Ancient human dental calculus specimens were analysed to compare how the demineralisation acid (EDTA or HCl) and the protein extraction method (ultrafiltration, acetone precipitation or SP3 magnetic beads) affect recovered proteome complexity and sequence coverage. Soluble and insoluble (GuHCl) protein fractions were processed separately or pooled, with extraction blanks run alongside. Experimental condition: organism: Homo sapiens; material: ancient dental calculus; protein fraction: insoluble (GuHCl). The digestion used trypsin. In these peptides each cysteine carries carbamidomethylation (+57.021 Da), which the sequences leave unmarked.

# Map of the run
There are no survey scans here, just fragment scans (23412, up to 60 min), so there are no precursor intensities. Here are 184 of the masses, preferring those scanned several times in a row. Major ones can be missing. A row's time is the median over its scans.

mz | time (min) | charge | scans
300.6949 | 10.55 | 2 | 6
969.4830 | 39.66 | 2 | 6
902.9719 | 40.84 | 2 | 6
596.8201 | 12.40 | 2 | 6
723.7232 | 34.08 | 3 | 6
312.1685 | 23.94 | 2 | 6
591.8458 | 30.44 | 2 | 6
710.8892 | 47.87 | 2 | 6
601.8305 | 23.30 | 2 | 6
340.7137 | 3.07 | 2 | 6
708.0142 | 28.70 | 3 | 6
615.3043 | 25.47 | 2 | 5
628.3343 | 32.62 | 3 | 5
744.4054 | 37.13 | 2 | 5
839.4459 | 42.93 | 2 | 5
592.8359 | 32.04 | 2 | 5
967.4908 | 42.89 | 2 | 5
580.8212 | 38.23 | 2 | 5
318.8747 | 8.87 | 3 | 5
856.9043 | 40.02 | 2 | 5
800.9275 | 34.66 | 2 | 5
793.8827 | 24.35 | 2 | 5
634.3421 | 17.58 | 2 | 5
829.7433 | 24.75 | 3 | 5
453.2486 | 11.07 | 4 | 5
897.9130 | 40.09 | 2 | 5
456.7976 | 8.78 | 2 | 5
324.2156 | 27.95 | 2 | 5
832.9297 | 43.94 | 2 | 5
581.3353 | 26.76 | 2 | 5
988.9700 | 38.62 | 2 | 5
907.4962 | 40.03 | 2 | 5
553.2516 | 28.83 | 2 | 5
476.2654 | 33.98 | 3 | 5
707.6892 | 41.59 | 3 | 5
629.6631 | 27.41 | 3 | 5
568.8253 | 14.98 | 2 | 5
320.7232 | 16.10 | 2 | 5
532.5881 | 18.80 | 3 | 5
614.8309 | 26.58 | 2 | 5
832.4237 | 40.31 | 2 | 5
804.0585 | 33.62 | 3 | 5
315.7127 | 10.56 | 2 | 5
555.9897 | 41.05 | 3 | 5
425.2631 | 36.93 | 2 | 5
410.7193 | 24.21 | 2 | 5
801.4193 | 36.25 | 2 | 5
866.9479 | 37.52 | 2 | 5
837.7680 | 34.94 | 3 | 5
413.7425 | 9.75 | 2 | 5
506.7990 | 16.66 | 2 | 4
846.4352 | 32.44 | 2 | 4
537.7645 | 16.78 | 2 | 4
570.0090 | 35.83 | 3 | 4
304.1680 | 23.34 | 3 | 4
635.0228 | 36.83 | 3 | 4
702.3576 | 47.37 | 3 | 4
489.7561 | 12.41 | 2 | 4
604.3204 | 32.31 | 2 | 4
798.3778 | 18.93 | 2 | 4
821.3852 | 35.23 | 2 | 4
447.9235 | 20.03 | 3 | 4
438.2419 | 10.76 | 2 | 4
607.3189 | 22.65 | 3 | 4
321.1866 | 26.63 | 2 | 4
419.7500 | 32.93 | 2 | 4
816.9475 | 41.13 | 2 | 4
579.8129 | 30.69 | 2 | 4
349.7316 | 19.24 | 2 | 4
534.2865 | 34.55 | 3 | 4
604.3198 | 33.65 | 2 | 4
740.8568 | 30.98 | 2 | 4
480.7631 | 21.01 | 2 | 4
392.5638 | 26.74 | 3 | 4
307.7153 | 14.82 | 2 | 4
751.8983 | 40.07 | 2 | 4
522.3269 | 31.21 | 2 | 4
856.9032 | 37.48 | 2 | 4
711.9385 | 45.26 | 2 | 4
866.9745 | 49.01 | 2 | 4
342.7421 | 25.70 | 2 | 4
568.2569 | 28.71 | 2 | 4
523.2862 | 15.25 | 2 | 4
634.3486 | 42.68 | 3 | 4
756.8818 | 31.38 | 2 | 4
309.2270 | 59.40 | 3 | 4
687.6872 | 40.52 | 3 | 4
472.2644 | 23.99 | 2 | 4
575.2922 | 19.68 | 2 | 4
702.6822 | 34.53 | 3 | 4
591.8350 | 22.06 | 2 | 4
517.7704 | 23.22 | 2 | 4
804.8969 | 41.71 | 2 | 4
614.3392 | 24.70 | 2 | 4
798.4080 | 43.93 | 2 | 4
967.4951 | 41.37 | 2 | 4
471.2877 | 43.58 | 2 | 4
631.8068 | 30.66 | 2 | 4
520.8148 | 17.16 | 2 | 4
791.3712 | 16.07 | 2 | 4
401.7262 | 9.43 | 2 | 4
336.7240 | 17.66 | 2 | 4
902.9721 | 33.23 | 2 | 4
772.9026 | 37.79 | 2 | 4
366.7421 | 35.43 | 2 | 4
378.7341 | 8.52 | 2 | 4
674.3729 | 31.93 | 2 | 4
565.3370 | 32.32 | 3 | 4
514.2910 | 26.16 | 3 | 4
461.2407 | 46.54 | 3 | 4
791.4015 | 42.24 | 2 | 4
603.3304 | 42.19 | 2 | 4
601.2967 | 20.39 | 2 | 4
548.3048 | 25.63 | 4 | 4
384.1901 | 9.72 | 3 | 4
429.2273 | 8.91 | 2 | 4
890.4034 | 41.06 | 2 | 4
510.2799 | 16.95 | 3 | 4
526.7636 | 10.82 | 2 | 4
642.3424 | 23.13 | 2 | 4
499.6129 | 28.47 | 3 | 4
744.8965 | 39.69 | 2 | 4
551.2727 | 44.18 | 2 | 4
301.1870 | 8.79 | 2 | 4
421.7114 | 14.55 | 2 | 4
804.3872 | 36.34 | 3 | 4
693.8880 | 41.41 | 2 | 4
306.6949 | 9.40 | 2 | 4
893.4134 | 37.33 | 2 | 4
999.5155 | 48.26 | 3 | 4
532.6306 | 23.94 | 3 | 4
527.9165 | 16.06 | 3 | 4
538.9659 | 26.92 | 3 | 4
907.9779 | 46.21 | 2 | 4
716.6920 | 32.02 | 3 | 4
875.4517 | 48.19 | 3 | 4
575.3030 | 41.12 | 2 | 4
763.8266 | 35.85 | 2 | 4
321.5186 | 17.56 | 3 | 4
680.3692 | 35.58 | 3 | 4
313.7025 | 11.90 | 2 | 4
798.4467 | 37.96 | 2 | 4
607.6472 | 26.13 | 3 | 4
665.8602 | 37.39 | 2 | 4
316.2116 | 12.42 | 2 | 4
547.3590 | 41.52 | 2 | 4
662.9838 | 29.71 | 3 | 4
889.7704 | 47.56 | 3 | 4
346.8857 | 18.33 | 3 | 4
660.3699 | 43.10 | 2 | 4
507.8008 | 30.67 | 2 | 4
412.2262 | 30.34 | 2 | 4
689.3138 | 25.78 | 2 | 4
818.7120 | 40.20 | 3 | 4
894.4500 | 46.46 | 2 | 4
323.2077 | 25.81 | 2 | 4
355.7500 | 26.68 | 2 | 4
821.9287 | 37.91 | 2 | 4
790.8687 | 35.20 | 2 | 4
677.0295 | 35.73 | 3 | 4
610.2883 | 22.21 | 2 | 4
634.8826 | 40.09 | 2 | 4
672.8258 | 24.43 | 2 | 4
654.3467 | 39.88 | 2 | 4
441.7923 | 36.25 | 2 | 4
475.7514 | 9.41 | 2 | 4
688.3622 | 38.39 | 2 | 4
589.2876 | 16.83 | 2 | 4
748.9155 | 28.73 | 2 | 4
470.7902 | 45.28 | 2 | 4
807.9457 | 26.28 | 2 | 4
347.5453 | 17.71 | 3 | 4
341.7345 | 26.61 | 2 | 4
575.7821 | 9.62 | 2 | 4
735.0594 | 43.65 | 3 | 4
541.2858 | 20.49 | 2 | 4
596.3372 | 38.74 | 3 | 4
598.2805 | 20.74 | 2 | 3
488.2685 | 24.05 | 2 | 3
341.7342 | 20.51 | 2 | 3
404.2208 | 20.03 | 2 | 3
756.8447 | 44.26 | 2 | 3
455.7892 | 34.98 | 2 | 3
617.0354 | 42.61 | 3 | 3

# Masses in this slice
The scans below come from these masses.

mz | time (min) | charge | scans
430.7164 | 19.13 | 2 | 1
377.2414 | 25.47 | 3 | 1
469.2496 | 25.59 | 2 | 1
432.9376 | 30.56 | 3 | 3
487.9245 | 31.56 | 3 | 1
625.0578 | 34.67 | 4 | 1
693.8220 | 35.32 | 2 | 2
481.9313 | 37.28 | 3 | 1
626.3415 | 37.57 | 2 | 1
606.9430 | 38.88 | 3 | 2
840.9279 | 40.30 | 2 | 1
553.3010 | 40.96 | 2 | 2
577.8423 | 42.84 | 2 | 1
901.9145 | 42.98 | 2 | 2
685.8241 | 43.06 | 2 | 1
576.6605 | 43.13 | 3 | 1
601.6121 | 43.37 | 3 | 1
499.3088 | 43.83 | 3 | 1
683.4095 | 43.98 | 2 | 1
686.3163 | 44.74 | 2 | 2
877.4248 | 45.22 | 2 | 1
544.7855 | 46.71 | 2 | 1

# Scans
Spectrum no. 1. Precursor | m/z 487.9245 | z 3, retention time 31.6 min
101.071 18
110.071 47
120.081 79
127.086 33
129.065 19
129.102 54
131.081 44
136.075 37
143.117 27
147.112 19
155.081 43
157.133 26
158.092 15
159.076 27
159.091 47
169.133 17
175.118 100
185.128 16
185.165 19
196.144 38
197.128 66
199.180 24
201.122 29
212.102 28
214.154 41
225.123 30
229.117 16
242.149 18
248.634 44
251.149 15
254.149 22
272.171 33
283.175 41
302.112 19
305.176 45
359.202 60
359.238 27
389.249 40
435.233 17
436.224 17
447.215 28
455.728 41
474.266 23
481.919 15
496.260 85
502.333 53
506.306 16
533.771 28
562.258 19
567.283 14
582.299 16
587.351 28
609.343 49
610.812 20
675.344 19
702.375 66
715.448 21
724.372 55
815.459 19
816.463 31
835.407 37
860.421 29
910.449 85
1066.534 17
Peptide call: QLGPGVWDIHSPR
Est. probability: 99%
Marked peaks:
101.071 18 a1
110.071 47 immonium H
120.081 79 ?
127.086 33 GP-CO internal
129.065 19 ?
129.102 54 ?
131.081 44 ?
136.075 37 ?
143.117 27 ?
147.112 19 ?
155.081 43 GP internal
157.133 26 ?
158.092 15 y1-NH3
159.076 27 ?
159.091 47 immonium W
169.133 17 ?
175.118 100 y1
185.128 16 ?
185.165 19 ?
196.144 38 ?
197.128 66 ?
199.180 24 ?
201.122 29 DI-CO internal
212.102 28 GPG internal
214.154 41 a2
225.123 30 b2-NH3
229.117 16 DI internal
242.149 18 b2
248.634 44 y4++
251.149 15 IH internal
254.149 22 PGV internal
272.171 33 y2
283.175 41 ?
302.112 19 WD internal
305.176 45 y5++
359.202 60 y3
359.238 27 ?
389.249 40 ?
435.233 17 b5-H2O
436.224 17 ?
447.215 28 y7-NH3++
455.728 41 y7++
474.266 23 ?
481.919 15 precursor-H2O+++
496.260 85 y4
502.333 53 ?
506.306 16 ?
533.771 28 y9++
562.258 19 ?
567.283 14 ?
582.299 16 y10++
587.351 28 ?
609.343 49 y5
610.812 20 y11++
675.344 19 ?
702.375 66 ?
715.448 21 ?
724.372 55 y6
815.459 19 ?
816.463 31 ?
835.407 37 b8-H2O
860.421 29 ?
910.449 85 y7
1066.534 17 y9

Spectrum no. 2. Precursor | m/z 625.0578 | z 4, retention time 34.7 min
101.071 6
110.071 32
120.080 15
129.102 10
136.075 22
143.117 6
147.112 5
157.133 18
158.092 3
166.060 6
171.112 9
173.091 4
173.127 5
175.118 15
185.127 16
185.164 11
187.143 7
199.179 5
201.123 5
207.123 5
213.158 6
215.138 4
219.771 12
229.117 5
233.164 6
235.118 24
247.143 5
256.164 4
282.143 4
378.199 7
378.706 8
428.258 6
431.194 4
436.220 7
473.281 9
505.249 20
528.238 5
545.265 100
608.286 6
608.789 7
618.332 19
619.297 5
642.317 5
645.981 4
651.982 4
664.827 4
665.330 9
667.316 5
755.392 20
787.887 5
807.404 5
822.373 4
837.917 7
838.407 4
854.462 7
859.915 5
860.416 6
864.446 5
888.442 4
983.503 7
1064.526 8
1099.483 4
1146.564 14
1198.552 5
Peptide call: RATTDPHSGPMSIYEVHIGSWR
Est. probability: 99%
Marked peaks:
101.071 6 ?
110.071 32 immonium H
120.080 15 ?
129.102 10 ?
136.075 22 immonium Y
143.117 6 IG-CO internal
147.112 5 ?
157.133 18 ?
158.092 3 y1-NH3
166.060 6 ?
171.112 9 IG internal
173.091 4 AT internal
173.127 5 SI-CO internal
175.118 15 y1
185.127 16 ?
185.164 11 ?
187.143 7 ?
199.179 5 ?
201.123 5 SI internal
207.123 5 PH-CO internal
213.158 6 ?
215.138 4 ?
219.771 12 ?
229.117 5 EV internal
233.164 6 ?
235.118 24 PH internal
247.143 5 ?
256.164 4 ?
282.143 4 ?
378.199 7 y6++
378.706 8 ?
428.258 6 ?
431.194 4 ?
436.220 7 ?
473.281 9 ?
505.249 20 y4
528.238 5 b5-NH3
545.265 100 b5
608.286 6 ?
608.789 7 ?
618.332 19 y5
619.297 5 y16+++
642.317 5 b6
645.981 4 ?
651.982 4 ?
664.827 4 ?
665.330 9 y11-NH3++
667.316 5 b13-H2O++
755.392 20 y6
787.887 5 y13++
807.404 5 ?
822.373 4 b15++
837.917 7 ?
838.407 4 ?
854.462 7 y7
859.915 5 y15++
860.416 6 y15++ isotope
864.446 5 ?
888.442 4 ?
983.503 7 y8
1064.526 8 ?
1099.483 4 ?
1146.564 14 y9
1198.552 5 ?

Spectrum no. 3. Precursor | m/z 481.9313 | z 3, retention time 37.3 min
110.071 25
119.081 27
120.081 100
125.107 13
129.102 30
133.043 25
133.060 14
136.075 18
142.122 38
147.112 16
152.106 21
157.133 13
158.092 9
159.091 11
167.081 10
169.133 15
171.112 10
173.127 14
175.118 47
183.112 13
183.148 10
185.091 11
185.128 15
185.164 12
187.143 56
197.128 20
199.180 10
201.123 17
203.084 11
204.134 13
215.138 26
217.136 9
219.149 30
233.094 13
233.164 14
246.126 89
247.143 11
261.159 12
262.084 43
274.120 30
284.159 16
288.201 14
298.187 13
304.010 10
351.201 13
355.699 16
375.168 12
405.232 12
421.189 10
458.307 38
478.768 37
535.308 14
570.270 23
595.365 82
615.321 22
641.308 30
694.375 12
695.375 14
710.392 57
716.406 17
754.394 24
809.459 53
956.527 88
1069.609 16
Peptide call: LTCIFVDHGLLR
Est. probability: 99%
Marked peaks:
110.071 25 immonium H
119.081 27 ?
120.081 100 immonium F
125.107 13 ?
129.102 30 ?
133.043 25 immonium C(cam)
133.060 14 ?
136.075 18 ?
142.122 38 ?
147.112 16 ?
152.106 21 ?
157.133 13 ?
158.092 9 y1-NH3
159.091 11 ?
167.081 10 ?
169.133 15 ?
171.112 10 GL internal
173.127 14 ?
175.118 47 y1
183.112 13 ?
183.148 10 ?
185.091 11 ?
185.128 15 ?
185.164 12 ?
187.143 56 a2
197.128 20 b2-H2O
199.180 10 ?
201.123 17 ?
203.084 11 ?
204.134 13 ?
215.138 26 b2
217.136 9 ?
219.149 30 FV-CO internal
233.094 13 ?
233.164 14 IF-CO internal
246.126 89 CI-CO internal
247.143 11 FV internal
261.159 12 IF internal
262.084 43 TC internal
274.120 30 CI internal
284.159 16 ?
288.201 14 y2
298.187 13 y5++
304.010 10 ?
351.201 13 ?
355.699 16 y6++
375.168 12 b3
405.232 12 y7++
421.189 10 CIF internal
458.307 38 y4
478.768 37 y8++
535.308 14 y9++
570.270 23 ?
595.365 82 y5
615.321 22 y10++
641.308 30 ?
694.375 12 ?
695.375 14 ?
710.392 57 y6
716.406 17 ?
754.394 24 ?
809.459 53 y7
956.527 88 y8
1069.609 16 y9

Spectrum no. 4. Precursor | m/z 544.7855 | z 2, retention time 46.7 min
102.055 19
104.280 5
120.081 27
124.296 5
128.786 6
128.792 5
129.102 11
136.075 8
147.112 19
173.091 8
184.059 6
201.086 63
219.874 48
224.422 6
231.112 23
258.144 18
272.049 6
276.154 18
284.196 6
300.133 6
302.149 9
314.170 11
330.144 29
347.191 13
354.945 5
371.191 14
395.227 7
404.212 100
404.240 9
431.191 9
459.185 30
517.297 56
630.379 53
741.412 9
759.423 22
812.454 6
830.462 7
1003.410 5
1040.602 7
Peptide call: [Gln->pyro-Glu]-QFAELIGAEK
Est. probability: 99%
Marked peaks:
102.055 19 immonium E
104.280 5 ?
120.081 27 immonium F
124.296 5 ?
128.786 6 ?
128.792 5 ?
129.102 11 y1-H2O
136.075 8 ?
147.112 19 y1
173.091 8 AE-CO internal
184.059 6 ?
201.086 63 AE internal
219.874 48 ?
224.422 6 ?
231.112 23 a2
258.144 18 y2-H2O
272.049 6 ?
276.154 18 y2
284.196 6 LIG internal
300.133 6 ?
302.149 9 a3
314.170 11 AEL internal
330.144 29 b3
347.191 13 y3
354.945 5 ?
371.191 14 IGAE internal
395.227 7 ?
404.212 100 y4
404.240 9 ?
431.191 9 a4
459.185 30 b4
517.297 56 y5
630.379 53 y6
741.412 9 y7-H2O
759.423 22 y7
812.454 6 y8-H2O
830.462 7 y8
1003.410 5 ?
1040.602 7 ?

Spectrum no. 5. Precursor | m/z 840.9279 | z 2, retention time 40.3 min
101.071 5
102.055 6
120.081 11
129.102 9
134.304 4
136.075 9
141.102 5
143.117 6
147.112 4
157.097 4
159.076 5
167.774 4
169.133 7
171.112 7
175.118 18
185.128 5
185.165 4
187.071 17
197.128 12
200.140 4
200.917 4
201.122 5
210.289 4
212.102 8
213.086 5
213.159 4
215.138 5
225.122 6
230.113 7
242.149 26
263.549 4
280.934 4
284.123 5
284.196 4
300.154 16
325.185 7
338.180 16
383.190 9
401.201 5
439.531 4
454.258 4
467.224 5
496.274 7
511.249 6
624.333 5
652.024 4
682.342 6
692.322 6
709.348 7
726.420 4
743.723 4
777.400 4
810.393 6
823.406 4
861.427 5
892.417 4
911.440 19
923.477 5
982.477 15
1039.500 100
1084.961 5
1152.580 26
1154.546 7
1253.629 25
Peptide call: GELQTIGATTLEEYR
Est. probability: 99%
Marked peaks:
101.071 5 immonium Q
102.055 6 immonium E
120.081 11 ?
129.102 9 ?
134.304 4 ?
136.075 9 immonium Y
141.102 5 ?
143.117 6 IG-CO internal
147.112 4 ?
157.097 4 ?
159.076 5 a2
167.774 4 ?
169.133 7 ?
171.112 7 IG internal
175.118 18 y1
185.128 5 ?
185.165 4 ?
187.071 17 b2
197.128 12 TI-H2O internal
200.140 4 ?
200.917 4 ?
201.122 5 ?
210.289 4 ?
212.102 8 QT-H2O internal
213.086 5 ?
213.159 4 ?
215.138 5 TI internal
225.122 6 ?
230.113 7 QT internal
242.149 26 LQ internal
263.549 4 ?
280.934 4 ?
284.123 5 ?
284.196 4 ?
300.154 16 b3
325.185 7 ?
338.180 16 y2
383.190 9 ?
401.201 5 ?
439.531 4 ?
454.258 4 ?
467.224 5 y3
496.274 7 ?
511.249 6 b5-H2O
624.333 5 b6-H2O
652.024 4 ?
682.342 6 b7-NH3
692.322 6 y5-NH3
709.348 7 y5
726.420 4 ?
743.723 4 ?
777.400 4 ?
810.393 6 y6
823.406 4 ?
861.427 5 ?
892.417 4 ?
911.440 19 y7
923.477 5 ?
982.477 15 y8
1039.500 100 y9
1084.961 5 ?
1152.580 26 y10
1154.546 7 ?
1253.629 25 y11

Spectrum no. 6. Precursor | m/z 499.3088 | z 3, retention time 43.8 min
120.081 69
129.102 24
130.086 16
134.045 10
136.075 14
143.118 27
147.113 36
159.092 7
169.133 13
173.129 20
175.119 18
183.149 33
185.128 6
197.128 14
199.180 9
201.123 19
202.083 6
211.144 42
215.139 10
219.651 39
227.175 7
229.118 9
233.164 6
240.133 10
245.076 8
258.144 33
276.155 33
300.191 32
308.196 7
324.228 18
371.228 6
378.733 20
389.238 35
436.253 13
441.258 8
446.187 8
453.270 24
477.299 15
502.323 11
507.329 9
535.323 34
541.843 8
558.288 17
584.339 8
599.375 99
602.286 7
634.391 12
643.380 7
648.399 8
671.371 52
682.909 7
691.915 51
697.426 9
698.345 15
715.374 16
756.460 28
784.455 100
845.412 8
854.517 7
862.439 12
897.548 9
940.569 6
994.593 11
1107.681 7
Peptide call: ISNVK[Methyl]DLLPLLEK
Est. probability: 85%
Marked peaks:
120.081 69 ?
129.102 24 y1-H2O
130.086 16 y1-NH3
134.045 10 ?
136.075 14 ?
143.118 27 ?
147.113 36 y1
159.092 7 ?
169.133 13 ?
173.129 20 a2
175.119 18 ?
183.149 33 LP-CO internal
185.128 6 ?
197.128 14 ?
199.180 9 LL-CO internal
201.123 19 b2
202.083 6 SN internal
211.144 42 LP internal
215.139 10 ?
219.651 39 ?
227.175 7 LL internal
229.118 9 DL internal
233.164 6 ?
240.133 10 ?
245.076 8 ?
258.144 33 y2-H2O
276.155 33 y2
300.191 32 y5++
308.196 7 ?
324.228 18 LLP internal
371.228 6 y3-H2O
378.733 20 ?
389.238 35 y3
436.253 13 ?
441.258 8 ?
446.187 8 ?
453.270 24 PLLE internal
477.299 15 ?
502.323 11 y4
507.329 9 ?
535.323 34 ?
541.843 8 y9++
558.288 17 ?
584.339 8 ?
599.375 99 y5
602.286 7 ?
634.391 12 ?
643.380 7 a6
648.399 8 y11++
671.371 52 b6
682.909 7 y12-H2O++
691.915 51 y12++
697.426 9 ?
698.345 15 ?
715.374 16 ?
756.460 28 a7
784.455 100 b7
845.412 8 ?
854.517 7 ?
862.439 12 ?
897.548 9 ?
940.569 6 y8
994.593 11 b9
1107.681 7 b10

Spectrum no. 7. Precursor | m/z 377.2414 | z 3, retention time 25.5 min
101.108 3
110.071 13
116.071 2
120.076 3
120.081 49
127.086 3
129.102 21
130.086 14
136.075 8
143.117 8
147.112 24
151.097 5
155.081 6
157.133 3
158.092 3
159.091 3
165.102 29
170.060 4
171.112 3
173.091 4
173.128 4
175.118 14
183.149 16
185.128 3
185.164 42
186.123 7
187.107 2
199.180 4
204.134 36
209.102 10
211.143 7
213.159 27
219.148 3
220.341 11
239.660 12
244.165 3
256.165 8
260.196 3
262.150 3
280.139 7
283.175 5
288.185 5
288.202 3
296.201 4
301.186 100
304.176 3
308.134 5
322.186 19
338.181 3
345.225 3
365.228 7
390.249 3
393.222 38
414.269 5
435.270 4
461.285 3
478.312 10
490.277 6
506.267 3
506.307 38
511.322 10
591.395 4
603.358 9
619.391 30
Peptide call: IAHALLPIPGK
Est. probability: 99%
Marked peaks:
101.108 3 immonium K
110.071 13 immonium H
116.071 2 ?
120.076 3 ?
120.081 49 ?
127.086 3 PG-CO internal
129.102 21 y1-H2O
130.086 14 y1-NH3
136.075 8 ?
143.117 8 ?
147.112 24 y1
151.097 5 y3++
155.081 6 PG internal
157.133 3 a2
158.092 3 ?
159.091 3 ?
165.102 29 ?
170.060 4 ?
171.112 3 ?
173.091 4 ?
173.128 4 ?
175.118 14 ?
183.149 16 LP-CO internal
185.128 3 b2
185.164 42 ?
186.123 7 y2-H2O
187.107 2 y2-NH3
199.180 4 ?
204.134 36 y2
209.102 10 AH internal
211.143 7 LP internal
213.159 27 ?
219.148 3 ?
220.341 11 ?
239.660 12 ?
244.165 3 ?
256.165 8 y5++
260.196 3 ?
262.150 3 ?
280.139 7 AHA internal
283.175 5 y3-H2O
288.185 5 ?
288.202 3 ?
296.201 4 ?
301.186 100 y3
304.176 3 b3-H2O
308.134 5 ?
322.186 19 b3
338.181 3 ?
345.225 3 ?
365.228 7 a4
390.249 3 ?
393.222 38 b4
414.269 5 y4
435.270 4 HALL internal
461.285 3 ?
478.312 10 a5
490.277 6 ?
506.267 3 ?
506.307 38 b5
511.322 10 y5
591.395 4 a6
603.358 9 ?
619.391 30 b6

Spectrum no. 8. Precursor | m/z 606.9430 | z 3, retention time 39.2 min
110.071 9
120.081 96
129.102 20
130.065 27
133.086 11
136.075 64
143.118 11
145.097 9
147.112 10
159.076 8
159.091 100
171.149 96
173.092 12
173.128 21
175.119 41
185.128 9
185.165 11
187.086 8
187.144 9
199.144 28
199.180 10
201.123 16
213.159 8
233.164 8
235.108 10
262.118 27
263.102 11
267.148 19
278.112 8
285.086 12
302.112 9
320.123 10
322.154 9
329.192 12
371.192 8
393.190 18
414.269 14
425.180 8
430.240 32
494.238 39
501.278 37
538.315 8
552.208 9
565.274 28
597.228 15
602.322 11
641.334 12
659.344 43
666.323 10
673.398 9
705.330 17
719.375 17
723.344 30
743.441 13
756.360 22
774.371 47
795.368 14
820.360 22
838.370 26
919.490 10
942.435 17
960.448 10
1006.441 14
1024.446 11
Peptide call: VVGDFNYWDGTATAM[Oxidation]R
Est. probability: 99%
Marked peaks:
110.071 9 ?
120.081 96 immonium F
129.102 20 ?
130.065 27 ?
133.086 11 ?
136.075 64 immonium Y
143.118 11 ?
145.097 9 TA-CO internal
147.112 10 ?
159.076 8 GT internal
159.091 100 immonium W
171.149 96 a2
173.092 12 TA internal
173.128 21 ?
175.119 41 y1
185.128 9 ?
185.165 11 ?
187.086 8 ?
187.144 9 ?
199.144 28 b2
199.180 10 ?
201.123 16 ?
213.159 8 ?
233.164 8 ?
235.108 10 DF-CO internal
262.118 27 FN internal
263.102 11 DF internal
267.148 19 ?
278.112 8 NY internal
285.086 12 ?
302.112 9 WD internal
320.123 10 GDF internal
322.154 9 y2
329.192 12 y3-CH4SO
371.192 8 b4
393.190 18 y3
414.269 14 ?
425.180 8 FNY internal
430.240 32 y4-CH4SO
494.238 39 y4
501.278 37 y5-CH4SO
538.315 8 ?
552.208 9 ?
565.274 28 y5
597.228 15 ?
602.322 11 y6-CH4SO
641.334 12 ?
659.344 43 y7-CH4SO
666.323 10 y6
673.398 9 ?
705.330 17 y7-H2O
719.375 17 ?
723.344 30 y7
743.441 13 ?
756.360 22 ?
774.371 47 y8-CH4SO
795.368 14 b7
820.360 22 y8-H2O
838.370 26 y8
919.490 10 ?
942.435 17 ?
960.448 10 y9-CH4SO
1006.441 14 y9-H2O
1024.446 11 y9

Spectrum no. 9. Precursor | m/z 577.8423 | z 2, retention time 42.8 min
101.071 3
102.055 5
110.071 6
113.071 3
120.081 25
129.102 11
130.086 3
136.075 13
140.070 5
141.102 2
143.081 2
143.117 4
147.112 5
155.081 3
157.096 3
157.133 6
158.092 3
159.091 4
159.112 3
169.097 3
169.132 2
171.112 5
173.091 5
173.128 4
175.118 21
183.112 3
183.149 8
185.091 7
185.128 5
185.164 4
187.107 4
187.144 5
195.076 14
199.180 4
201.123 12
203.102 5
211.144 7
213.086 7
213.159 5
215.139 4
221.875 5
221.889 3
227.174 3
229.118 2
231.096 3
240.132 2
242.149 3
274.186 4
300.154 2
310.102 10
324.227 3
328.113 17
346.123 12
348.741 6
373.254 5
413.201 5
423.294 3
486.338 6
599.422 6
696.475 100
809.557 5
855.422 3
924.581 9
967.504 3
Peptide call: ETDIPLLVVR
Est. probability: 99%
Marked peaks:
101.071 3 ?
102.055 5 a1
110.071 6 ?
113.071 3 ?
120.081 25 ?
129.102 11 ?
130.086 3 ?
136.075 13 ?
140.070 5 ?
141.102 2 ?
143.081 2 ?
143.117 4 ?
147.112 5 ?
155.081 3 ?
157.096 3 ?
157.133 6 ?
158.092 3 y1-NH3
159.091 4 ?
159.112 3 ?
169.097 3 ?
169.132 2 ?
171.112 5 ?
173.091 5 ?
173.128 4 ?
175.118 21 y1
183.112 3 ?
183.149 8 IP-CO internal
185.091 7 ?
185.128 5 ?
185.164 4 LV-CO internal
187.107 4 ?
187.144 5 ?
195.076 14 ?
199.180 4 LL-CO internal
201.123 12 DI-CO internal
203.102 5 a2
211.144 7 IP internal
213.086 7 b2-H2O
213.159 5 LV internal
215.139 4 ?
221.875 5 ?
221.889 3 ?
227.174 3 LL internal
229.118 2 DI internal
231.096 3 b2
240.132 2 ?
242.149 3 ?
274.186 4 y2
300.154 2 ?
310.102 10 ?
324.227 3 IPL internal
328.113 17 b3-H2O
346.123 12 b3
348.741 6 y6++
373.254 5 y3
413.201 5 ?
423.294 3 PLLV internal
486.338 6 y4
599.422 6 y5
696.475 100 y6
809.557 5 y7
855.422 3 ?
924.581 9 y8
967.504 3 ?

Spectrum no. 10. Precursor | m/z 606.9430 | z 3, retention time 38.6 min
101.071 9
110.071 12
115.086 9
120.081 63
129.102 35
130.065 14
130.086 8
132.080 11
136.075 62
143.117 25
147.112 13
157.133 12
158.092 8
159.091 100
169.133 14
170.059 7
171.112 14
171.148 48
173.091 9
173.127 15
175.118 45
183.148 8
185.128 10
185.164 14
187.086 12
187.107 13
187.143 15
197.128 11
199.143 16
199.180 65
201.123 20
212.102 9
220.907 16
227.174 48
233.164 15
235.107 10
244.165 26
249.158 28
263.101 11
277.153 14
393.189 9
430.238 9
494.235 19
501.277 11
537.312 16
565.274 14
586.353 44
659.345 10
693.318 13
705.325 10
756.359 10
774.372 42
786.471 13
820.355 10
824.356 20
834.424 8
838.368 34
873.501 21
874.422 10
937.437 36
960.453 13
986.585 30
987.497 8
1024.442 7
Same precursor as scan 8. Recurring here: scan 8's b2, y1, y3, y4, y5, y8 and y9.
Peptide call: VVGDFNYWDGTATAM[Oxidation]R
Est. probability: 90%
Marked peaks:
101.071 9 ?
110.071 12 ?
115.086 9 ?
120.081 63 immonium F
129.102 35 ?
130.065 14 ?
130.086 8 ?
132.080 11 ?
136.075 62 immonium Y
143.117 25 ?
147.112 13 ?
157.133 12 ?
158.092 8 y1-NH3
159.091 100 immonium W
169.133 14 ?
170.059 7 ?
171.112 14 ?
171.148 48 a2
173.091 9 ?
173.127 15 ?
175.118 45 y1
183.148 8 ?
185.128 10 ?
185.164 14 ?
187.086 12 ?
187.107 13 ?
187.143 15 ?
197.128 11 ?
199.143 16 b2
199.180 65 ?
201.123 20 ?
212.102 9 ?
220.907 16 ?
227.174 48 ?
233.164 15 ?
235.107 10 ?
244.165 26 ?
249.158 28 ?
263.101 11 ?
277.153 14 ?
393.189 9 y3
430.238 9 y4-CH4SO
494.235 19 y4
501.277 11 y5-CH4SO
537.312 16 ?
565.274 14 y5
586.353 44 ?
659.345 10 y7-CH4SO
693.318 13 ?
705.325 10 y7-H2O
756.359 10 ?
774.372 42 y8-CH4SO
786.471 13 ?
820.355 10 y8-H2O
824.356 20 ?
834.424 8 ?
838.368 34 y8
873.501 21 ?
874.422 10 ?
937.437 36 ?
960.453 13 y9-CH4SO
986.585 30 ?
987.497 8 ?
1024.442 7 y9

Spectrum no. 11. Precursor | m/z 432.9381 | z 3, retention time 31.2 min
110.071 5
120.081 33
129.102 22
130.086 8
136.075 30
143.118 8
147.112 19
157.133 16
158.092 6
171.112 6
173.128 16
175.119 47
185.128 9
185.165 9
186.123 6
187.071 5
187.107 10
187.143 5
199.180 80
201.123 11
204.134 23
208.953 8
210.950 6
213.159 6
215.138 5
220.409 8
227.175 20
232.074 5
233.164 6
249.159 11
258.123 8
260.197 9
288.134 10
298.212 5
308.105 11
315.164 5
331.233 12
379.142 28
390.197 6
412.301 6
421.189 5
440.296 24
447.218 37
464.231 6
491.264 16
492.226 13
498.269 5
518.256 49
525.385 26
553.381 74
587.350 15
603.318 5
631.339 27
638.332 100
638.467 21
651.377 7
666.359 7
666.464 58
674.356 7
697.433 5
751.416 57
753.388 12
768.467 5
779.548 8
Peptide call: RVLAIILAGGEGK
Est. probability: 99%
Marked peaks:
110.071 5 ?
120.081 33 b2-NH3++
129.102 22 y1-H2O
130.086 8 y1-NH3
136.075 30 ?
143.118 8 ?
147.112 19 y1
157.133 16 ?
158.092 6 ?
171.112 6 ?
173.128 16 ?
175.119 47 ?
185.128 9 ?
185.165 9 ?
186.123 6 y2-H2O
187.071 5 ?
187.107 10 y2-NH3
187.143 5 ?
199.180 80 ?
201.123 11 ?
204.134 23 y2
208.953 8 ?
210.950 6 ?
213.159 6 ?
215.138 5 ?
220.409 8 ?
227.175 20 ?
232.074 5 ?
233.164 6 ?
249.159 11 ?
258.123 8 ?
260.197 9 ?
288.134 10 ?
298.212 5 LAI internal
308.105 11 ?
315.164 5 y3-H2O
331.233 12 ?
379.142 28 ?
390.197 6 y4
412.301 6 a4
421.189 5 ?
440.296 24 b4
447.218 37 y5
464.231 6 ?
491.264 16 ?
492.226 13 ?
498.269 5 ?
518.256 49 y6
525.385 26 a5
553.381 74 b5
587.350 15 ?
603.318 5 ?
631.339 27 y7
638.332 100 ?
638.467 21 a6
651.377 7 ?
666.359 7 ?
666.464 58 b6
674.356 7 ?
697.433 5 ?
751.416 57 ?
753.388 12 ?
768.467 5 ?
779.548 8 b7

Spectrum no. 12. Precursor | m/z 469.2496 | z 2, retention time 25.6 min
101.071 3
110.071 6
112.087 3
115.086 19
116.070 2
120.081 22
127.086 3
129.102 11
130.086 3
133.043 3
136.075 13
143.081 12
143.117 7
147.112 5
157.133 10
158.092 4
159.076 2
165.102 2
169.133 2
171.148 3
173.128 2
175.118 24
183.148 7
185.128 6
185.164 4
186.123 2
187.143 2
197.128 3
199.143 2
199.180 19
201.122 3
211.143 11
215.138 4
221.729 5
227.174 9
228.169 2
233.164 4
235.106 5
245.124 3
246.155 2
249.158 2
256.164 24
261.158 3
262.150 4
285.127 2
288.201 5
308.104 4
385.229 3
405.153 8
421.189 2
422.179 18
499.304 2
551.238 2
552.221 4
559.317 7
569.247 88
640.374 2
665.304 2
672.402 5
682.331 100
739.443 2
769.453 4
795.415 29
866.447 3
Peptide call: AAILFCSR
Est. probability: 99%
Marked peaks:
101.071 3 ?
110.071 6 ?
112.087 3 immonium R-NH3
115.086 19 a2
116.070 2 ?
120.081 22 immonium F
127.086 3 ?
129.102 11 ?
130.086 3 ?
133.043 3 immonium C(cam)
136.075 13 ?
143.081 12 b2
143.117 7 ?
147.112 5 ?
157.133 10 AI-CO internal
158.092 4 y1-NH3
159.076 2 ?
165.102 2 ?
169.133 2 ?
171.148 3 ?
173.128 2 ?
175.118 24 y1
183.148 7 ?
185.128 6 AI internal
185.164 4 ?
186.123 2 ?
187.143 2 ?
197.128 3 ?
199.143 2 ?
199.180 19 IL-CO internal
201.122 3 ?
211.143 11 ?
215.138 4 ?
221.729 5 ?
227.174 9 IL internal
228.169 2 a3
233.164 4 LF-CO internal
235.106 5 ?
245.124 3 y2-NH3
246.155 2 ?
249.158 2 ?
256.164 24 b3
261.158 3 LF internal
262.150 4 y2
285.127 2 y4++
288.201 5 ?
308.104 4 FC internal
385.229 3 ?
405.153 8 y3-NH3
421.189 2 LFC internal
422.179 18 y3
499.304 2 ?
551.238 2 y4-H2O
552.221 4 y4-NH3
559.317 7 ?
569.247 88 y4
640.374 2 ?
665.304 2 y5-NH3
672.402 5 ?
682.331 100 y5
739.443 2 ?
769.453 4 ?
795.415 29 y6
866.447 3 y7

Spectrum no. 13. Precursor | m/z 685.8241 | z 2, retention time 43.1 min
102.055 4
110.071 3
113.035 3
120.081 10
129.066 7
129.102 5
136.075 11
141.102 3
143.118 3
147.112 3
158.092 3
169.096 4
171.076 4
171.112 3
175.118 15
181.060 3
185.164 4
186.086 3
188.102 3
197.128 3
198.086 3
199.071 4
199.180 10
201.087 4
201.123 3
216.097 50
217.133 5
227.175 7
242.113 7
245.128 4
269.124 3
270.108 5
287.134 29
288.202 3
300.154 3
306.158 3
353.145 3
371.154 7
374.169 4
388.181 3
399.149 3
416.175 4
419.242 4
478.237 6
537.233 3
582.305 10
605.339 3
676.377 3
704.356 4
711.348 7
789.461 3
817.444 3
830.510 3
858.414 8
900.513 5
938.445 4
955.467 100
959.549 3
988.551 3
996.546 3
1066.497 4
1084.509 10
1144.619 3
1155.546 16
Peptide call: TNAEPFEYLMR
Est. probability: 99%
Marked peaks:
102.055 4 immonium E
110.071 3 ?
113.035 3 ?
120.081 10 immonium F
129.066 7 ?
129.102 5 ?
136.075 11 immonium Y
141.102 3 ?
143.118 3 ?
147.112 3 ?
158.092 3 y1-NH3
169.096 4 ?
171.076 4 ?
171.112 3 ?
175.118 15 y1
181.060 3 ?
185.164 4 ?
186.086 3 NA internal
188.102 3 a2
197.128 3 ?
198.086 3 b2-H2O
199.071 4 b2-NH3
199.180 10 ?
201.087 4 AE internal
201.123 3 ?
216.097 50 b2
217.133 5 PF-CO internal
227.175 7 ?
242.113 7 ?
245.128 4 PF internal
269.124 3 b3-H2O
270.108 5 b3-NH3
287.134 29 b3
288.202 3 ?
300.154 3 ?
306.158 3 y2
353.145 3 ?
371.154 7 ?
374.169 4 EPF internal
388.181 3 a4
399.149 3 b4-NH3
416.175 4 b4
419.242 4 y3
478.237 6 y7++
537.233 3 PFEY internal
582.305 10 y4
605.339 3 ?
676.377 3 ?
704.356 4 ?
711.348 7 y5
789.461 3 ?
817.444 3 ?
830.510 3 ?
858.414 8 y6
900.513 5 ?
938.445 4 y7-NH3
955.467 100 y7
959.549 3 ?
988.551 3 ?
996.546 3 ?
1066.497 4 y8-H2O
1084.509 10 y8
1144.619 3 ?
1155.546 16 y9

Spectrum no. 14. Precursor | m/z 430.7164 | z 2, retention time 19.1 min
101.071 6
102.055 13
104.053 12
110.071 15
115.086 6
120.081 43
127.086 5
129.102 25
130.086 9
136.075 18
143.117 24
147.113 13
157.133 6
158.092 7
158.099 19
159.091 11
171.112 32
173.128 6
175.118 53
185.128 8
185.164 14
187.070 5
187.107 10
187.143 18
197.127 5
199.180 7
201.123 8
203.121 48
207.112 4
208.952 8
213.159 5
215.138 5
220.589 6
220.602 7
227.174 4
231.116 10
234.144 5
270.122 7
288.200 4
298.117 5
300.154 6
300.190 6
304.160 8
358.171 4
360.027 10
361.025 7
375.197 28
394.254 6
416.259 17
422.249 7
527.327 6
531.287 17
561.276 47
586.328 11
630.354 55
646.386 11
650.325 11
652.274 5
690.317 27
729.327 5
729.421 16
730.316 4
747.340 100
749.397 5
Peptide call: LGEWAER
Est. probability: 95%
Marked peaks:
101.071 6 ?
102.055 13 immonium E
104.053 12 ?
110.071 15 ?
115.086 6 ?
120.081 43 ?
127.086 5 ?
129.102 25 ?
130.086 9 ?
136.075 18 ?
143.117 24 a2
147.113 13 ?
157.133 6 ?
158.092 7 y1-NH3
158.099 19 ?
159.091 11 immonium W
171.112 32 b2
173.128 6 ?
175.118 53 y1
185.128 8 ?
185.164 14 ?
187.070 5 ?
187.107 10 ?
187.143 18 ?
197.127 5 ?
199.180 7 ?
201.123 8 ?
203.121 48 ?
207.112 4 ?
208.952 8 ?
213.159 5 ?
215.138 5 ?
220.589 6 ?
220.602 7 ?
227.174 4 ?
231.116 10 ?
234.144 5 ?
270.122 7 ?
288.200 4 ?
298.117 5 ?
300.154 6 b3
300.190 6 ?
304.160 8 y2
358.171 4 y3-NH3
360.027 10 ?
361.025 7 ?
375.197 28 y3
394.254 6 ?
416.259 17 ?
422.249 7 ?
527.327 6 ?
531.287 17 ?
561.276 47 y4
586.328 11 ?
630.354 55 ?
646.386 11 ?
650.325 11 ?
652.274 5 ?
690.317 27 y5
729.327 5 y6-H2O
729.421 16 ?
730.316 4 y6-NH3
747.340 100 y6
749.397 5 ?

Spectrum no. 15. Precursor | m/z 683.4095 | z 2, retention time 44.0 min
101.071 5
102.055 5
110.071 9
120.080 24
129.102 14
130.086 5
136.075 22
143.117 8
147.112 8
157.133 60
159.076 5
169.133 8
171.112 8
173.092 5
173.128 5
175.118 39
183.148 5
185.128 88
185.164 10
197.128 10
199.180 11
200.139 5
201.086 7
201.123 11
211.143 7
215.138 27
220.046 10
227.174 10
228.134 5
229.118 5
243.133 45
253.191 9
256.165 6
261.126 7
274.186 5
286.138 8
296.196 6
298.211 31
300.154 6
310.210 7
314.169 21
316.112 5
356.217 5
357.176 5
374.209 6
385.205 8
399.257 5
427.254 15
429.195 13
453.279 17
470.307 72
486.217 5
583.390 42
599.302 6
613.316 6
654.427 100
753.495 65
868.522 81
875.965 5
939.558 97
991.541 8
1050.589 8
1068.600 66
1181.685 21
Peptide call: ALLEADVALPVVR
Est. probability: 99%
Marked peaks:
101.071 5 ?
102.055 5 immonium E
110.071 9 ?
120.080 24 ?
129.102 14 ?
130.086 5 ?
136.075 22 ?
143.117 8 VA-CO internal
147.112 8 ?
157.133 60 a2
159.076 5 ?
169.133 8 PV-CO internal
171.112 8 VA internal
173.092 5 EA-CO internal
173.128 5 ?
175.118 39 y1
183.148 5 LP-CO internal
185.128 88 b2
185.164 10 ?
197.128 10 PV internal
199.180 11 LL-CO internal
200.139 5 ?
201.086 7 EA internal
201.123 11 ?
211.143 7 LP internal
215.138 27 LE-CO internal
220.046 10 ?
227.174 10 LL internal
228.134 5 ?
229.118 5 ?
243.133 45 LE internal
253.191 9 ?
256.165 6 ?
261.126 7 ?
274.186 5 y2
286.138 8 ADV internal
296.196 6 PVV internal
298.211 31 b3
300.154 6 ?
310.210 7 LPV internal
314.169 21 LEA internal
316.112 5 EAD internal
356.217 5 LLE internal
357.176 5 ADVA internal
374.209 6 ?
385.205 8 ?
399.257 5 a4
427.254 15 b4
429.195 13 LEAD internal
453.279 17 y4-NH3
470.307 72 y4
486.217 5 ?
583.390 42 y5
599.302 6 ?
613.316 6 b6
654.427 100 y6
753.495 65 y7
868.522 81 y8
875.965 5 ?
939.558 97 y9
991.541 8 ?
1050.589 8 y10-H2O
1068.600 66 y10
1181.685 21 y11

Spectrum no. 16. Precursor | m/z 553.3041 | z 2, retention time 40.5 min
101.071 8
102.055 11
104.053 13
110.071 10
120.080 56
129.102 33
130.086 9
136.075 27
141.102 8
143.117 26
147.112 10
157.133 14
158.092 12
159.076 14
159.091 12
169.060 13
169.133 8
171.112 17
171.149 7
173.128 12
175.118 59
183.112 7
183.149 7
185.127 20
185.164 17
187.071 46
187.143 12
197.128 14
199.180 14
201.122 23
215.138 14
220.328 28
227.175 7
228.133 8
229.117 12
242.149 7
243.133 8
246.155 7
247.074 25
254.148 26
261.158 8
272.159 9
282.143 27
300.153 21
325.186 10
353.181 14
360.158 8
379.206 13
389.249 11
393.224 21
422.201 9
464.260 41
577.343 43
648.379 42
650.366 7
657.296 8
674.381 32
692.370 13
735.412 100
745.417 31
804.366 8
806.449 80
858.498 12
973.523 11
Peptide call: EGLASALAFAR
Est. probability: 99%
Marked peaks:
101.071 8 ?
102.055 11 a1
104.053 13 ?
110.071 10 ?
120.080 56 immonium F
129.102 33 ?
130.086 9 ?
136.075 27 ?
141.102 8 ?
143.117 26 GL-CO internal
147.112 10 ?
157.133 14 LA-CO internal
158.092 12 y1-NH3
159.076 14 a2
159.091 12 ?
169.060 13 b2-H2O
169.133 8 ?
171.112 17 GL internal
171.149 7 ?
173.128 12 ?
175.118 59 y1
183.112 7 ?
183.149 7 ?
185.127 20 LA internal
185.164 17 ?
187.071 46 b2
187.143 12 ?
197.128 14 ?
199.180 14 ?
201.122 23 ?
215.138 14 ?
220.328 28 ?
227.175 7 ?
228.133 8 ?
229.117 12 ?
242.149 7 GLA internal
243.133 8 ?
246.155 7 y2
247.074 25 ?
254.148 26 ?
261.158 8 ?
272.159 9 a3
282.143 27 b3-H2O
300.153 21 b3
325.186 10 ?
353.181 14 b4-H2O
360.158 8 ?
379.206 13 ?
389.249 11 ?
393.224 21 y3
422.201 9 ?
464.260 41 y4
577.343 43 y5
648.379 42 y6
650.366 7 ?
657.296 8 ?
674.381 32 ?
692.370 13 ?
735.412 100 y7
745.417 31 ?
804.366 8 ?
806.449 80 y8
858.498 12 ?
973.523 11 ?

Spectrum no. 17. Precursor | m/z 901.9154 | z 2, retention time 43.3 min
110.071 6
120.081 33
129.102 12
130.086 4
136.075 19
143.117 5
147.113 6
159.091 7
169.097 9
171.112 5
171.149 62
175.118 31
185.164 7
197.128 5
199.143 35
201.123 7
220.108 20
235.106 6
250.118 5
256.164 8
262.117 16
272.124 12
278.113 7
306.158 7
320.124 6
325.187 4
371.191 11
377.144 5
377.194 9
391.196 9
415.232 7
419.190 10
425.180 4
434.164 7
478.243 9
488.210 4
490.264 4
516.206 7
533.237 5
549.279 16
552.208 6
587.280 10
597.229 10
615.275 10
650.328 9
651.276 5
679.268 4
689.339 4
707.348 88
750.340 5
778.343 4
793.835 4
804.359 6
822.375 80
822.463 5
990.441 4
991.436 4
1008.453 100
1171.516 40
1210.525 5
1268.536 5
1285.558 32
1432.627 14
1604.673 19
Compared with scan 8, this peptide measures about 15.99 Da lighter. The peaks in common include that scan's b2, b4 and y1. Shifted by that mass: scan 8's y2 to 306.158, y3 to 377.194, y4 to 478.243, y5 to 549.279, y6 to 650.328.
Peptide call: VVGDFNYWDGTATAMR
Est. probability: 99%
Marked peaks:
110.071 6 ?
120.081 33 immonium F
129.102 12 ?
130.086 4 ?
136.075 19 immonium Y
143.117 5 ?
147.113 6 ?
159.091 7 immonium W
169.097 9 ?
171.112 5 ?
171.149 62 a2
175.118 31 y1
185.164 7 ?
197.128 5 ?
199.143 35 b2
201.123 7 ?
220.108 20 ?
235.106 6 ?
250.118 5 NY-CO internal
256.164 8 b3
262.117 16 FN internal
272.124 12 VGD internal
278.113 7 NY internal
306.158 7 y2
320.124 6 GDF internal
325.187 4 ?
371.191 11 b4
377.144 5 DFN internal
377.194 9 y3
391.196 9 ?
415.232 7 ?
419.190 10 VGDF internal
425.180 4 FNY internal
434.164 7 GDFN internal
478.243 9 y4
488.210 4 ?
490.264 4 ?
516.206 7 ?
533.237 5 ?
549.279 16 y5
552.208 6 ?
587.280 10 ?
597.229 10 ?
615.275 10 b6-NH3
650.328 9 y6
651.276 5 ?
679.268 4 ?
689.339 4 y7-H2O
707.348 88 y7
750.340 5 ?
778.343 4 b7-NH3
793.835 4 y14-H2O++
804.359 6 y8-H2O
822.375 80 y8
822.463 5 ?
990.441 4 y9-H2O
991.436 4 y9-H2O isotope
1008.453 100 y9
1171.516 40 y10
1210.525 5 ?
1268.536 5 y11-NH3
1285.558 32 y11
1432.627 14 y12
1604.673 19 y14

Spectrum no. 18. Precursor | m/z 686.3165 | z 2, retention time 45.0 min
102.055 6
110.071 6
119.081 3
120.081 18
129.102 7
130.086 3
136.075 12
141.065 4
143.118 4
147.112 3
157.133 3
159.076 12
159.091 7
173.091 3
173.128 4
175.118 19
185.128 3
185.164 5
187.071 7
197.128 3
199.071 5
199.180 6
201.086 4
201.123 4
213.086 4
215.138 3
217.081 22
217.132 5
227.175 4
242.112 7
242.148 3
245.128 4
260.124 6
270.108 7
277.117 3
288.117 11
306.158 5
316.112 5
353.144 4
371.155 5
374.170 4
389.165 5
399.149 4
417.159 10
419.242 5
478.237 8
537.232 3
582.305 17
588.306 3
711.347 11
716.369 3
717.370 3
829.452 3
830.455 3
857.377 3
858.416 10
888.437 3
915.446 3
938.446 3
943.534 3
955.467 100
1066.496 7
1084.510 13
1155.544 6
Relative to scan 13, the neutral mass is about 0.98 Da heavier. Shared peaks include scan 13's y3, y4, y5, y6, y7, y7++, y8 and y9. Moved by the same mass: that scan's b2 to 217.081, b3 to 288.117, b4 to 417.159.
Peptide call: TN[Deamidated]AEPFEYLMR
Est. probability: 99%
Marked peaks:
102.055 6 immonium E
110.071 6 ?
119.081 3 ?
120.081 18 immonium F
129.102 7 ?
130.086 3 ?
136.075 12 immonium Y
141.065 4 ?
143.118 4 ?
147.112 3 ?
157.133 3 ?
159.076 12 N[Deamidated]A-CO internal
159.091 7 ?
173.091 3 AE-CO internal
173.128 4 ?
175.118 19 y1
185.128 3 ?
185.164 5 ?
187.071 7 N[Deamidated]A internal
197.128 3 ?
199.071 5 b2-H2O
199.180 6 ?
201.086 4 AE internal
201.123 4 ?
213.086 4 ?
215.138 3 ?
217.081 22 b2
217.132 5 PF-CO internal
227.175 4 ?
242.112 7 ?
242.148 3 ?
245.128 4 PF internal
260.124 6 a3
270.108 7 b3-H2O
277.117 3 FE internal
288.117 11 b3
306.158 5 y2
316.112 5 N[Deamidated]AE internal
353.144 4 ?
371.155 5 ?
374.170 4 EPF internal
389.165 5 a4
399.149 4 b4-H2O
417.159 10 b4
419.242 5 y3
478.237 8 y7++
537.232 3 PFEY internal
582.305 17 y4
588.306 3 ?
711.347 11 y5
716.369 3 ?
717.370 3 ?
829.452 3 ?
830.455 3 ?
857.377 3 ?
858.416 10 y6
888.437 3 ?
915.446 3 ?
938.446 3 y7-NH3
943.534 3 ?
955.467 100 y7
1066.496 7 y8-H2O
1084.510 13 y8
1155.544 6 y9

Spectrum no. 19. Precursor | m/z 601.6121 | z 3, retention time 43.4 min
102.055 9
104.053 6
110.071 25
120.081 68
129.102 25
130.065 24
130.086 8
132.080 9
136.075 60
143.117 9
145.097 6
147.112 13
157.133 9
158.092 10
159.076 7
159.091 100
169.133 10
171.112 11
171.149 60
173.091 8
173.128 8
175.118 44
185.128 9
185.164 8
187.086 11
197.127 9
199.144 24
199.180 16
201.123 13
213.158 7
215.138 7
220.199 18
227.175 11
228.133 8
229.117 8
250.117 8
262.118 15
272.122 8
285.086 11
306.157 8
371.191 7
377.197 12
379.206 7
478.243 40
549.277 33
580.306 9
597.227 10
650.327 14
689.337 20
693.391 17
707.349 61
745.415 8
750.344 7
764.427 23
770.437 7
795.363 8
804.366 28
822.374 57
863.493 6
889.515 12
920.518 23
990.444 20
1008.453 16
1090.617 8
Same neutral mass as scan 17, at another charge and at about the same time. Shared peaks include that scan's y2, y3, y4, y5, y6, y7, y8 and y9.
Peptide call: VVGDFNYWDGTATAMR
Est. probability: 99%
Marked peaks:
102.055 9 ?
104.053 6 immonium M
110.071 25 ?
120.081 68 immonium F
129.102 25 ?
130.065 24 ?
130.086 8 ?
132.080 9 ?
136.075 60 immonium Y
143.117 9 ?
145.097 6 TA-CO internal
147.112 13 ?
157.133 9 ?
158.092 10 y1-NH3
159.076 7 GT internal
159.091 100 immonium W
169.133 10 ?
171.112 11 ?
171.149 60 a2
173.091 8 TA internal
173.128 8 ?
175.118 44 y1
185.128 9 ?
185.164 8 ?
187.086 11 ?
197.127 9 ?
199.144 24 b2
199.180 16 ?
201.123 13 ?
213.158 7 ?
215.138 7 ?
220.199 18 ?
227.175 11 ?
228.133 8 ?
229.117 8 ?
250.117 8 ?
262.118 15 FN internal
272.122 8 VGD internal
285.086 11 ?
306.157 8 y2
371.191 7 b4
377.197 12 y3
379.206 7 ?
478.243 40 y4
549.277 33 y5
580.306 9 ?
597.227 10 ?
650.327 14 y6
689.337 20 y7-H2O
693.391 17 ?
707.349 61 y7
745.415 8 ?
750.344 7 ?
764.427 23 ?
770.437 7 ?
795.363 8 b7
804.366 28 y8-H2O
822.374 57 y8
863.493 6 ?
889.515 12 ?
920.518 23 ?
990.444 20 y9-H2O
1008.453 16 y9
1090.617 8 ?

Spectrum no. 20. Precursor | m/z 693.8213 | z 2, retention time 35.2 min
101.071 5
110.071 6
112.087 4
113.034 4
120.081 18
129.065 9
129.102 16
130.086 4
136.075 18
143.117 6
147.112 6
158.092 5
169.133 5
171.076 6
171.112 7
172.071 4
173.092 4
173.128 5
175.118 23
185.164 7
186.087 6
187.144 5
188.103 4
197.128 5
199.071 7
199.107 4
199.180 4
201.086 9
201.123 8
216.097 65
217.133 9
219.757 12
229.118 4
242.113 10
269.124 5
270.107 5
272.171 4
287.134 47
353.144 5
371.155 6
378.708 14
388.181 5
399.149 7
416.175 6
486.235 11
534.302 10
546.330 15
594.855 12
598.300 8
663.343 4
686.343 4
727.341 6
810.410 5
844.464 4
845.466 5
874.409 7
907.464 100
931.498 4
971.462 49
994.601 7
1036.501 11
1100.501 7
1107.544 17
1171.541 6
Against scan 13, this peptide measures about 15.99 Da heavier. The peaks in common include scan 13's b2, b3, b4 and y1. Moved by the same mass, divided by the ion's charge: that scan's y4 to 598.300, y5 to 727.341, y6 to 874.409, y7 to 971.462, y7++ to 486.235.
Peptide call: TNAEPFEYLM[Oxidation]R
Est. probability: 99%
Marked peaks:
101.071 5 ?
110.071 6 ?
112.087 4 immonium R-NH3
113.034 4 ?
120.081 18 immonium F
129.065 9 ?
129.102 16 ?
130.086 4 ?
136.075 18 immonium Y
143.117 6 ?
147.112 6 ?
158.092 5 y1-NH3
169.133 5 ?
171.076 6 ?
171.112 7 ?
172.071 4 ?
173.092 4 AE-CO internal
173.128 5 ?
175.118 23 y1
185.164 7 ?
186.087 6 NA internal
187.144 5 ?
188.103 4 a2
197.128 5 ?
199.071 7 b2-NH3
199.107 4 ?
199.180 4 ?
201.086 9 AE internal
201.123 8 ?
216.097 65 b2
217.133 9 ?
219.757 12 ?
229.118 4 ?
242.113 10 ?
269.124 5 b3-H2O
270.107 5 b3-NH3
272.171 4 ?
287.134 47 b3
353.144 5 ?
371.155 6 ?
378.708 14 ?
388.181 5 a4
399.149 7 b4-NH3
416.175 6 b4
486.235 11 y7++
534.302 10 y4-CH4SO
546.330 15 ?
594.855 12 ?
598.300 8 y4
663.343 4 y5-CH4SO
686.343 4 ?
727.341 6 y5
810.410 5 y6-CH4SO
844.464 4 ?
845.466 5 ?
874.409 7 y6
907.464 100 y7-CH4SO
931.498 4 ?
971.462 49 y7
994.601 7 ?
1036.501 11 y8-CH4SO
1100.501 7 y8
1107.544 17 y9-CH4SO
1171.541 6 y9

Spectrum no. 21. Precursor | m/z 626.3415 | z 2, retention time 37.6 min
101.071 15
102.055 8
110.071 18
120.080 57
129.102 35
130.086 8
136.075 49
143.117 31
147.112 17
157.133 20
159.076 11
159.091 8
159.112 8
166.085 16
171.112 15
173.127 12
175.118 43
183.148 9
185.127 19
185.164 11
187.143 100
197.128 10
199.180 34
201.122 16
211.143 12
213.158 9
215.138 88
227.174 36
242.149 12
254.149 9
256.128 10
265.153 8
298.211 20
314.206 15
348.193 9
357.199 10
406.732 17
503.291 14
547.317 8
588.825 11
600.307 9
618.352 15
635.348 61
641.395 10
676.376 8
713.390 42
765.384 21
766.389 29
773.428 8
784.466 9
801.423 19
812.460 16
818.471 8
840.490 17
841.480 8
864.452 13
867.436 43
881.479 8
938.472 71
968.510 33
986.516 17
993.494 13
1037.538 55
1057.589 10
Peptide call: TLVATMPSYLR
Est. probability: 99%
Marked peaks:
101.071 15 ?
102.055 8 ?
110.071 18 ?
120.080 57 ?
129.102 35 ?
130.086 8 ?
136.075 49 immonium Y
143.117 31 VA-CO internal
147.112 17 ?
157.133 20 ?
159.076 11 ?
159.091 8 ?
159.112 8 ?
166.085 16 ?
171.112 15 VA internal
173.127 12 ?
175.118 43 y1
183.148 9 ?
185.127 19 ?
185.164 11 LV-CO internal
187.143 100 a2
197.128 10 b2-H2O
199.180 34 ?
201.122 16 ?
211.143 12 ?
213.158 9 LV internal
215.138 88 b2
227.174 36 ?
242.149 12 ?
254.149 9 ?
256.128 10 ?
265.153 8 ?
298.211 20 ?
314.206 15 b3
348.193 9 ?
357.199 10 ?
406.732 17 ?
503.291 14 ?
547.317 8 ?
588.825 11 ?
600.307 9 ?
618.352 15 ?
635.348 61 y5
641.395 10 ?
676.376 8 ?
713.390 42 ?
765.384 21 ?
766.389 29 y6
773.428 8 ?
784.466 9 ?
801.423 19 ?
812.460 16 ?
818.471 8 ?
840.490 17 ?
841.480 8 ?
864.452 13 ?
867.436 43 y7
881.479 8 ?
938.472 71 y8
968.510 33 ?
986.516 17 ?
993.494 13 ?
1037.538 55 y9
1057.589 10 ?

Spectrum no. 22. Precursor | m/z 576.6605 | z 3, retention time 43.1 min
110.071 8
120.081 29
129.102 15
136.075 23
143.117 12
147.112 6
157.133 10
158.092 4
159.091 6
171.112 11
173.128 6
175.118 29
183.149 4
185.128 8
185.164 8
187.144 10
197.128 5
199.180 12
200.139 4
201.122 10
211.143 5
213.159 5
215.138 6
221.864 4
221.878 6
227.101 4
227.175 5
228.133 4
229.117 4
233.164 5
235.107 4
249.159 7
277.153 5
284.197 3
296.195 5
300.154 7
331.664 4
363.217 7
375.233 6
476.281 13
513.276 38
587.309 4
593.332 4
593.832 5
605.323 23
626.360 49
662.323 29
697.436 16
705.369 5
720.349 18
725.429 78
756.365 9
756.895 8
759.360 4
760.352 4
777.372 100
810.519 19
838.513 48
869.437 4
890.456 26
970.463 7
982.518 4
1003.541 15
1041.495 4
Peptide call: RGIADLVLLGDETTVR
Est. probability: 99%
Marked peaks:
110.071 8 ?
120.081 29 ?
129.102 15 ?
136.075 23 ?
143.117 12 GI-CO internal
147.112 6 ?
157.133 10 IA-CO internal
158.092 4 y1-NH3
159.091 6 ?
171.112 11 GI internal
173.128 6 TV-CO internal
175.118 29 y1
183.149 4 ?
185.128 8 IA internal
185.164 8 LV-CO internal
187.144 10 ?
197.128 5 ?
199.180 12 LL-CO internal
200.139 4 ?
201.122 10 TV internal
211.143 5 ?
213.159 5 LV internal
215.138 6 ?
221.864 4 ?
221.878 6 ?
227.101 4 ?
227.175 5 LL internal
228.133 4 ?
229.117 4 DL internal
233.164 5 ?
235.107 4 ?
249.159 7 ?
277.153 5 ?
284.197 3 LLG internal
296.195 5 ?
300.154 7 IAD internal
331.664 4 ?
363.217 7 b7++
375.233 6 y3
476.281 13 y4
513.276 38 b5
587.309 4 y5-H2O
593.332 4 ?
593.832 5 ?
605.323 23 y5
626.360 49 b6
662.323 29 ?
697.436 16 a7
705.369 5 ?
720.349 18 y6
725.429 78 b7
756.365 9 ?
756.895 8 ?
759.360 4 y7-H2O
760.352 4 ?
777.372 100 y7
810.519 19 a8
838.513 48 b8
869.437 4 ?
890.456 26 y8
970.463 7 ?
982.518 4 ?
1003.541 15 y9
1041.495 4 ?

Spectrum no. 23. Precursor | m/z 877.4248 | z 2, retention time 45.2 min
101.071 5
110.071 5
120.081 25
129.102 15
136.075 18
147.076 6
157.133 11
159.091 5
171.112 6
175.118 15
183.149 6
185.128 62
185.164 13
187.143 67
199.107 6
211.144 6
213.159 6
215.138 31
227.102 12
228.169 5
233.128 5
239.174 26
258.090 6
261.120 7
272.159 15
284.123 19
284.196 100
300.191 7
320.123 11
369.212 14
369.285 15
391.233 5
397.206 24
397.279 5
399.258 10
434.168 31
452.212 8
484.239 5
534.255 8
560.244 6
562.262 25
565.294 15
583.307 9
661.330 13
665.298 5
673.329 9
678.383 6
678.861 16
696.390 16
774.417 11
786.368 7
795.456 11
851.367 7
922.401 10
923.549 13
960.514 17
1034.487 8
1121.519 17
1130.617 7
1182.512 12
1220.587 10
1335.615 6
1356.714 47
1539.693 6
Peptide call: TLGFDVSTFSHISTGGGA
Est. probability: 99%
Marked peaks:
101.071 5 ?
110.071 5 immonium H
120.081 25 immonium F
129.102 15 ?
136.075 18 ?
147.076 6 y2
157.133 11 ?
159.091 5 ?
171.112 6 ?
175.118 15 ?
183.149 6 ?
185.128 62 ?
185.164 13 ?
187.143 67 a2
199.107 6 ?
211.144 6 ?
213.159 6 ?
215.138 31 b2
227.102 12 ?
228.169 5 ?
233.128 5 ?
239.174 26 ?
258.090 6 ?
261.120 7 y4
272.159 15 b3
284.123 19 ?
284.196 100 ?
300.191 7 ?
320.123 11 GFD internal
369.212 14 ?
369.285 15 ?
391.233 5 ?
397.206 24 ?
397.279 5 ?
399.258 10 ?
434.168 31 ?
452.212 8 ?
484.239 5 ?
534.255 8 b5
560.244 6 ?
562.262 25 ?
565.294 15 ?
583.307 9 ?
661.330 13 ?
665.298 5 ?
673.329 9 ?
678.383 6 ?
678.861 16 ?
696.390 16 ?
774.417 11 ?
786.368 7 y9
795.456 11 ?
851.367 7 ?
922.401 10 ?
923.549 13 ?
960.514 17 ?
1034.487 8 y11
1121.519 17 y12
1130.617 7 ?
1182.512 12 ?
1220.587 10 y13
1335.615 6 y14
1356.714 47 ?
1539.693 6 y16

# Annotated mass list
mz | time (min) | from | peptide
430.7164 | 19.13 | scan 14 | LGEWAER
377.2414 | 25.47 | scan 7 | IAHALLPIPGK
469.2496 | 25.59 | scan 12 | AAILFCSR
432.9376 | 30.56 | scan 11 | RVLAIILAGGEGK
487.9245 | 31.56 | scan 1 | QLGPGVWDIHSPR
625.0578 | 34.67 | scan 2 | RATTDPHSGPMSIYEVHIGSWR
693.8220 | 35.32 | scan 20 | TNAEPFEYLM[Oxidation]R
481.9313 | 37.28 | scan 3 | LTCIFVDHGLLR
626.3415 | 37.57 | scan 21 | TLVATMPSYLR
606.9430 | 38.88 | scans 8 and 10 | VVGDFNYWDGTATAM[Oxidation]R
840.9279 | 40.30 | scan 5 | GELQTIGATTLEEYR
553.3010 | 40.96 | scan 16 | EGLASALAFAR
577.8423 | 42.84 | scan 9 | ETDIPLLVVR
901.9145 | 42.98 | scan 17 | VVGDFNYWDGTATAMR
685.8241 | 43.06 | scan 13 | TNAEPFEYLMR
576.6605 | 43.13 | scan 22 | RGIADLVLLGDETTVR
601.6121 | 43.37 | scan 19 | VVGDFNYWDGTATAMR
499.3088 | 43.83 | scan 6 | ISNVK[Methyl]DLLPLLEK
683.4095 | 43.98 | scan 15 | ALLEADVALPVVR
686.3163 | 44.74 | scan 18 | TN[Deamidated]AEPFEYLMR
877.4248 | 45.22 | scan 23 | TLGFDVSTFSHISTGGGA
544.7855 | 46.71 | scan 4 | [Gln->pyro-Glu]-QFAELIGAEK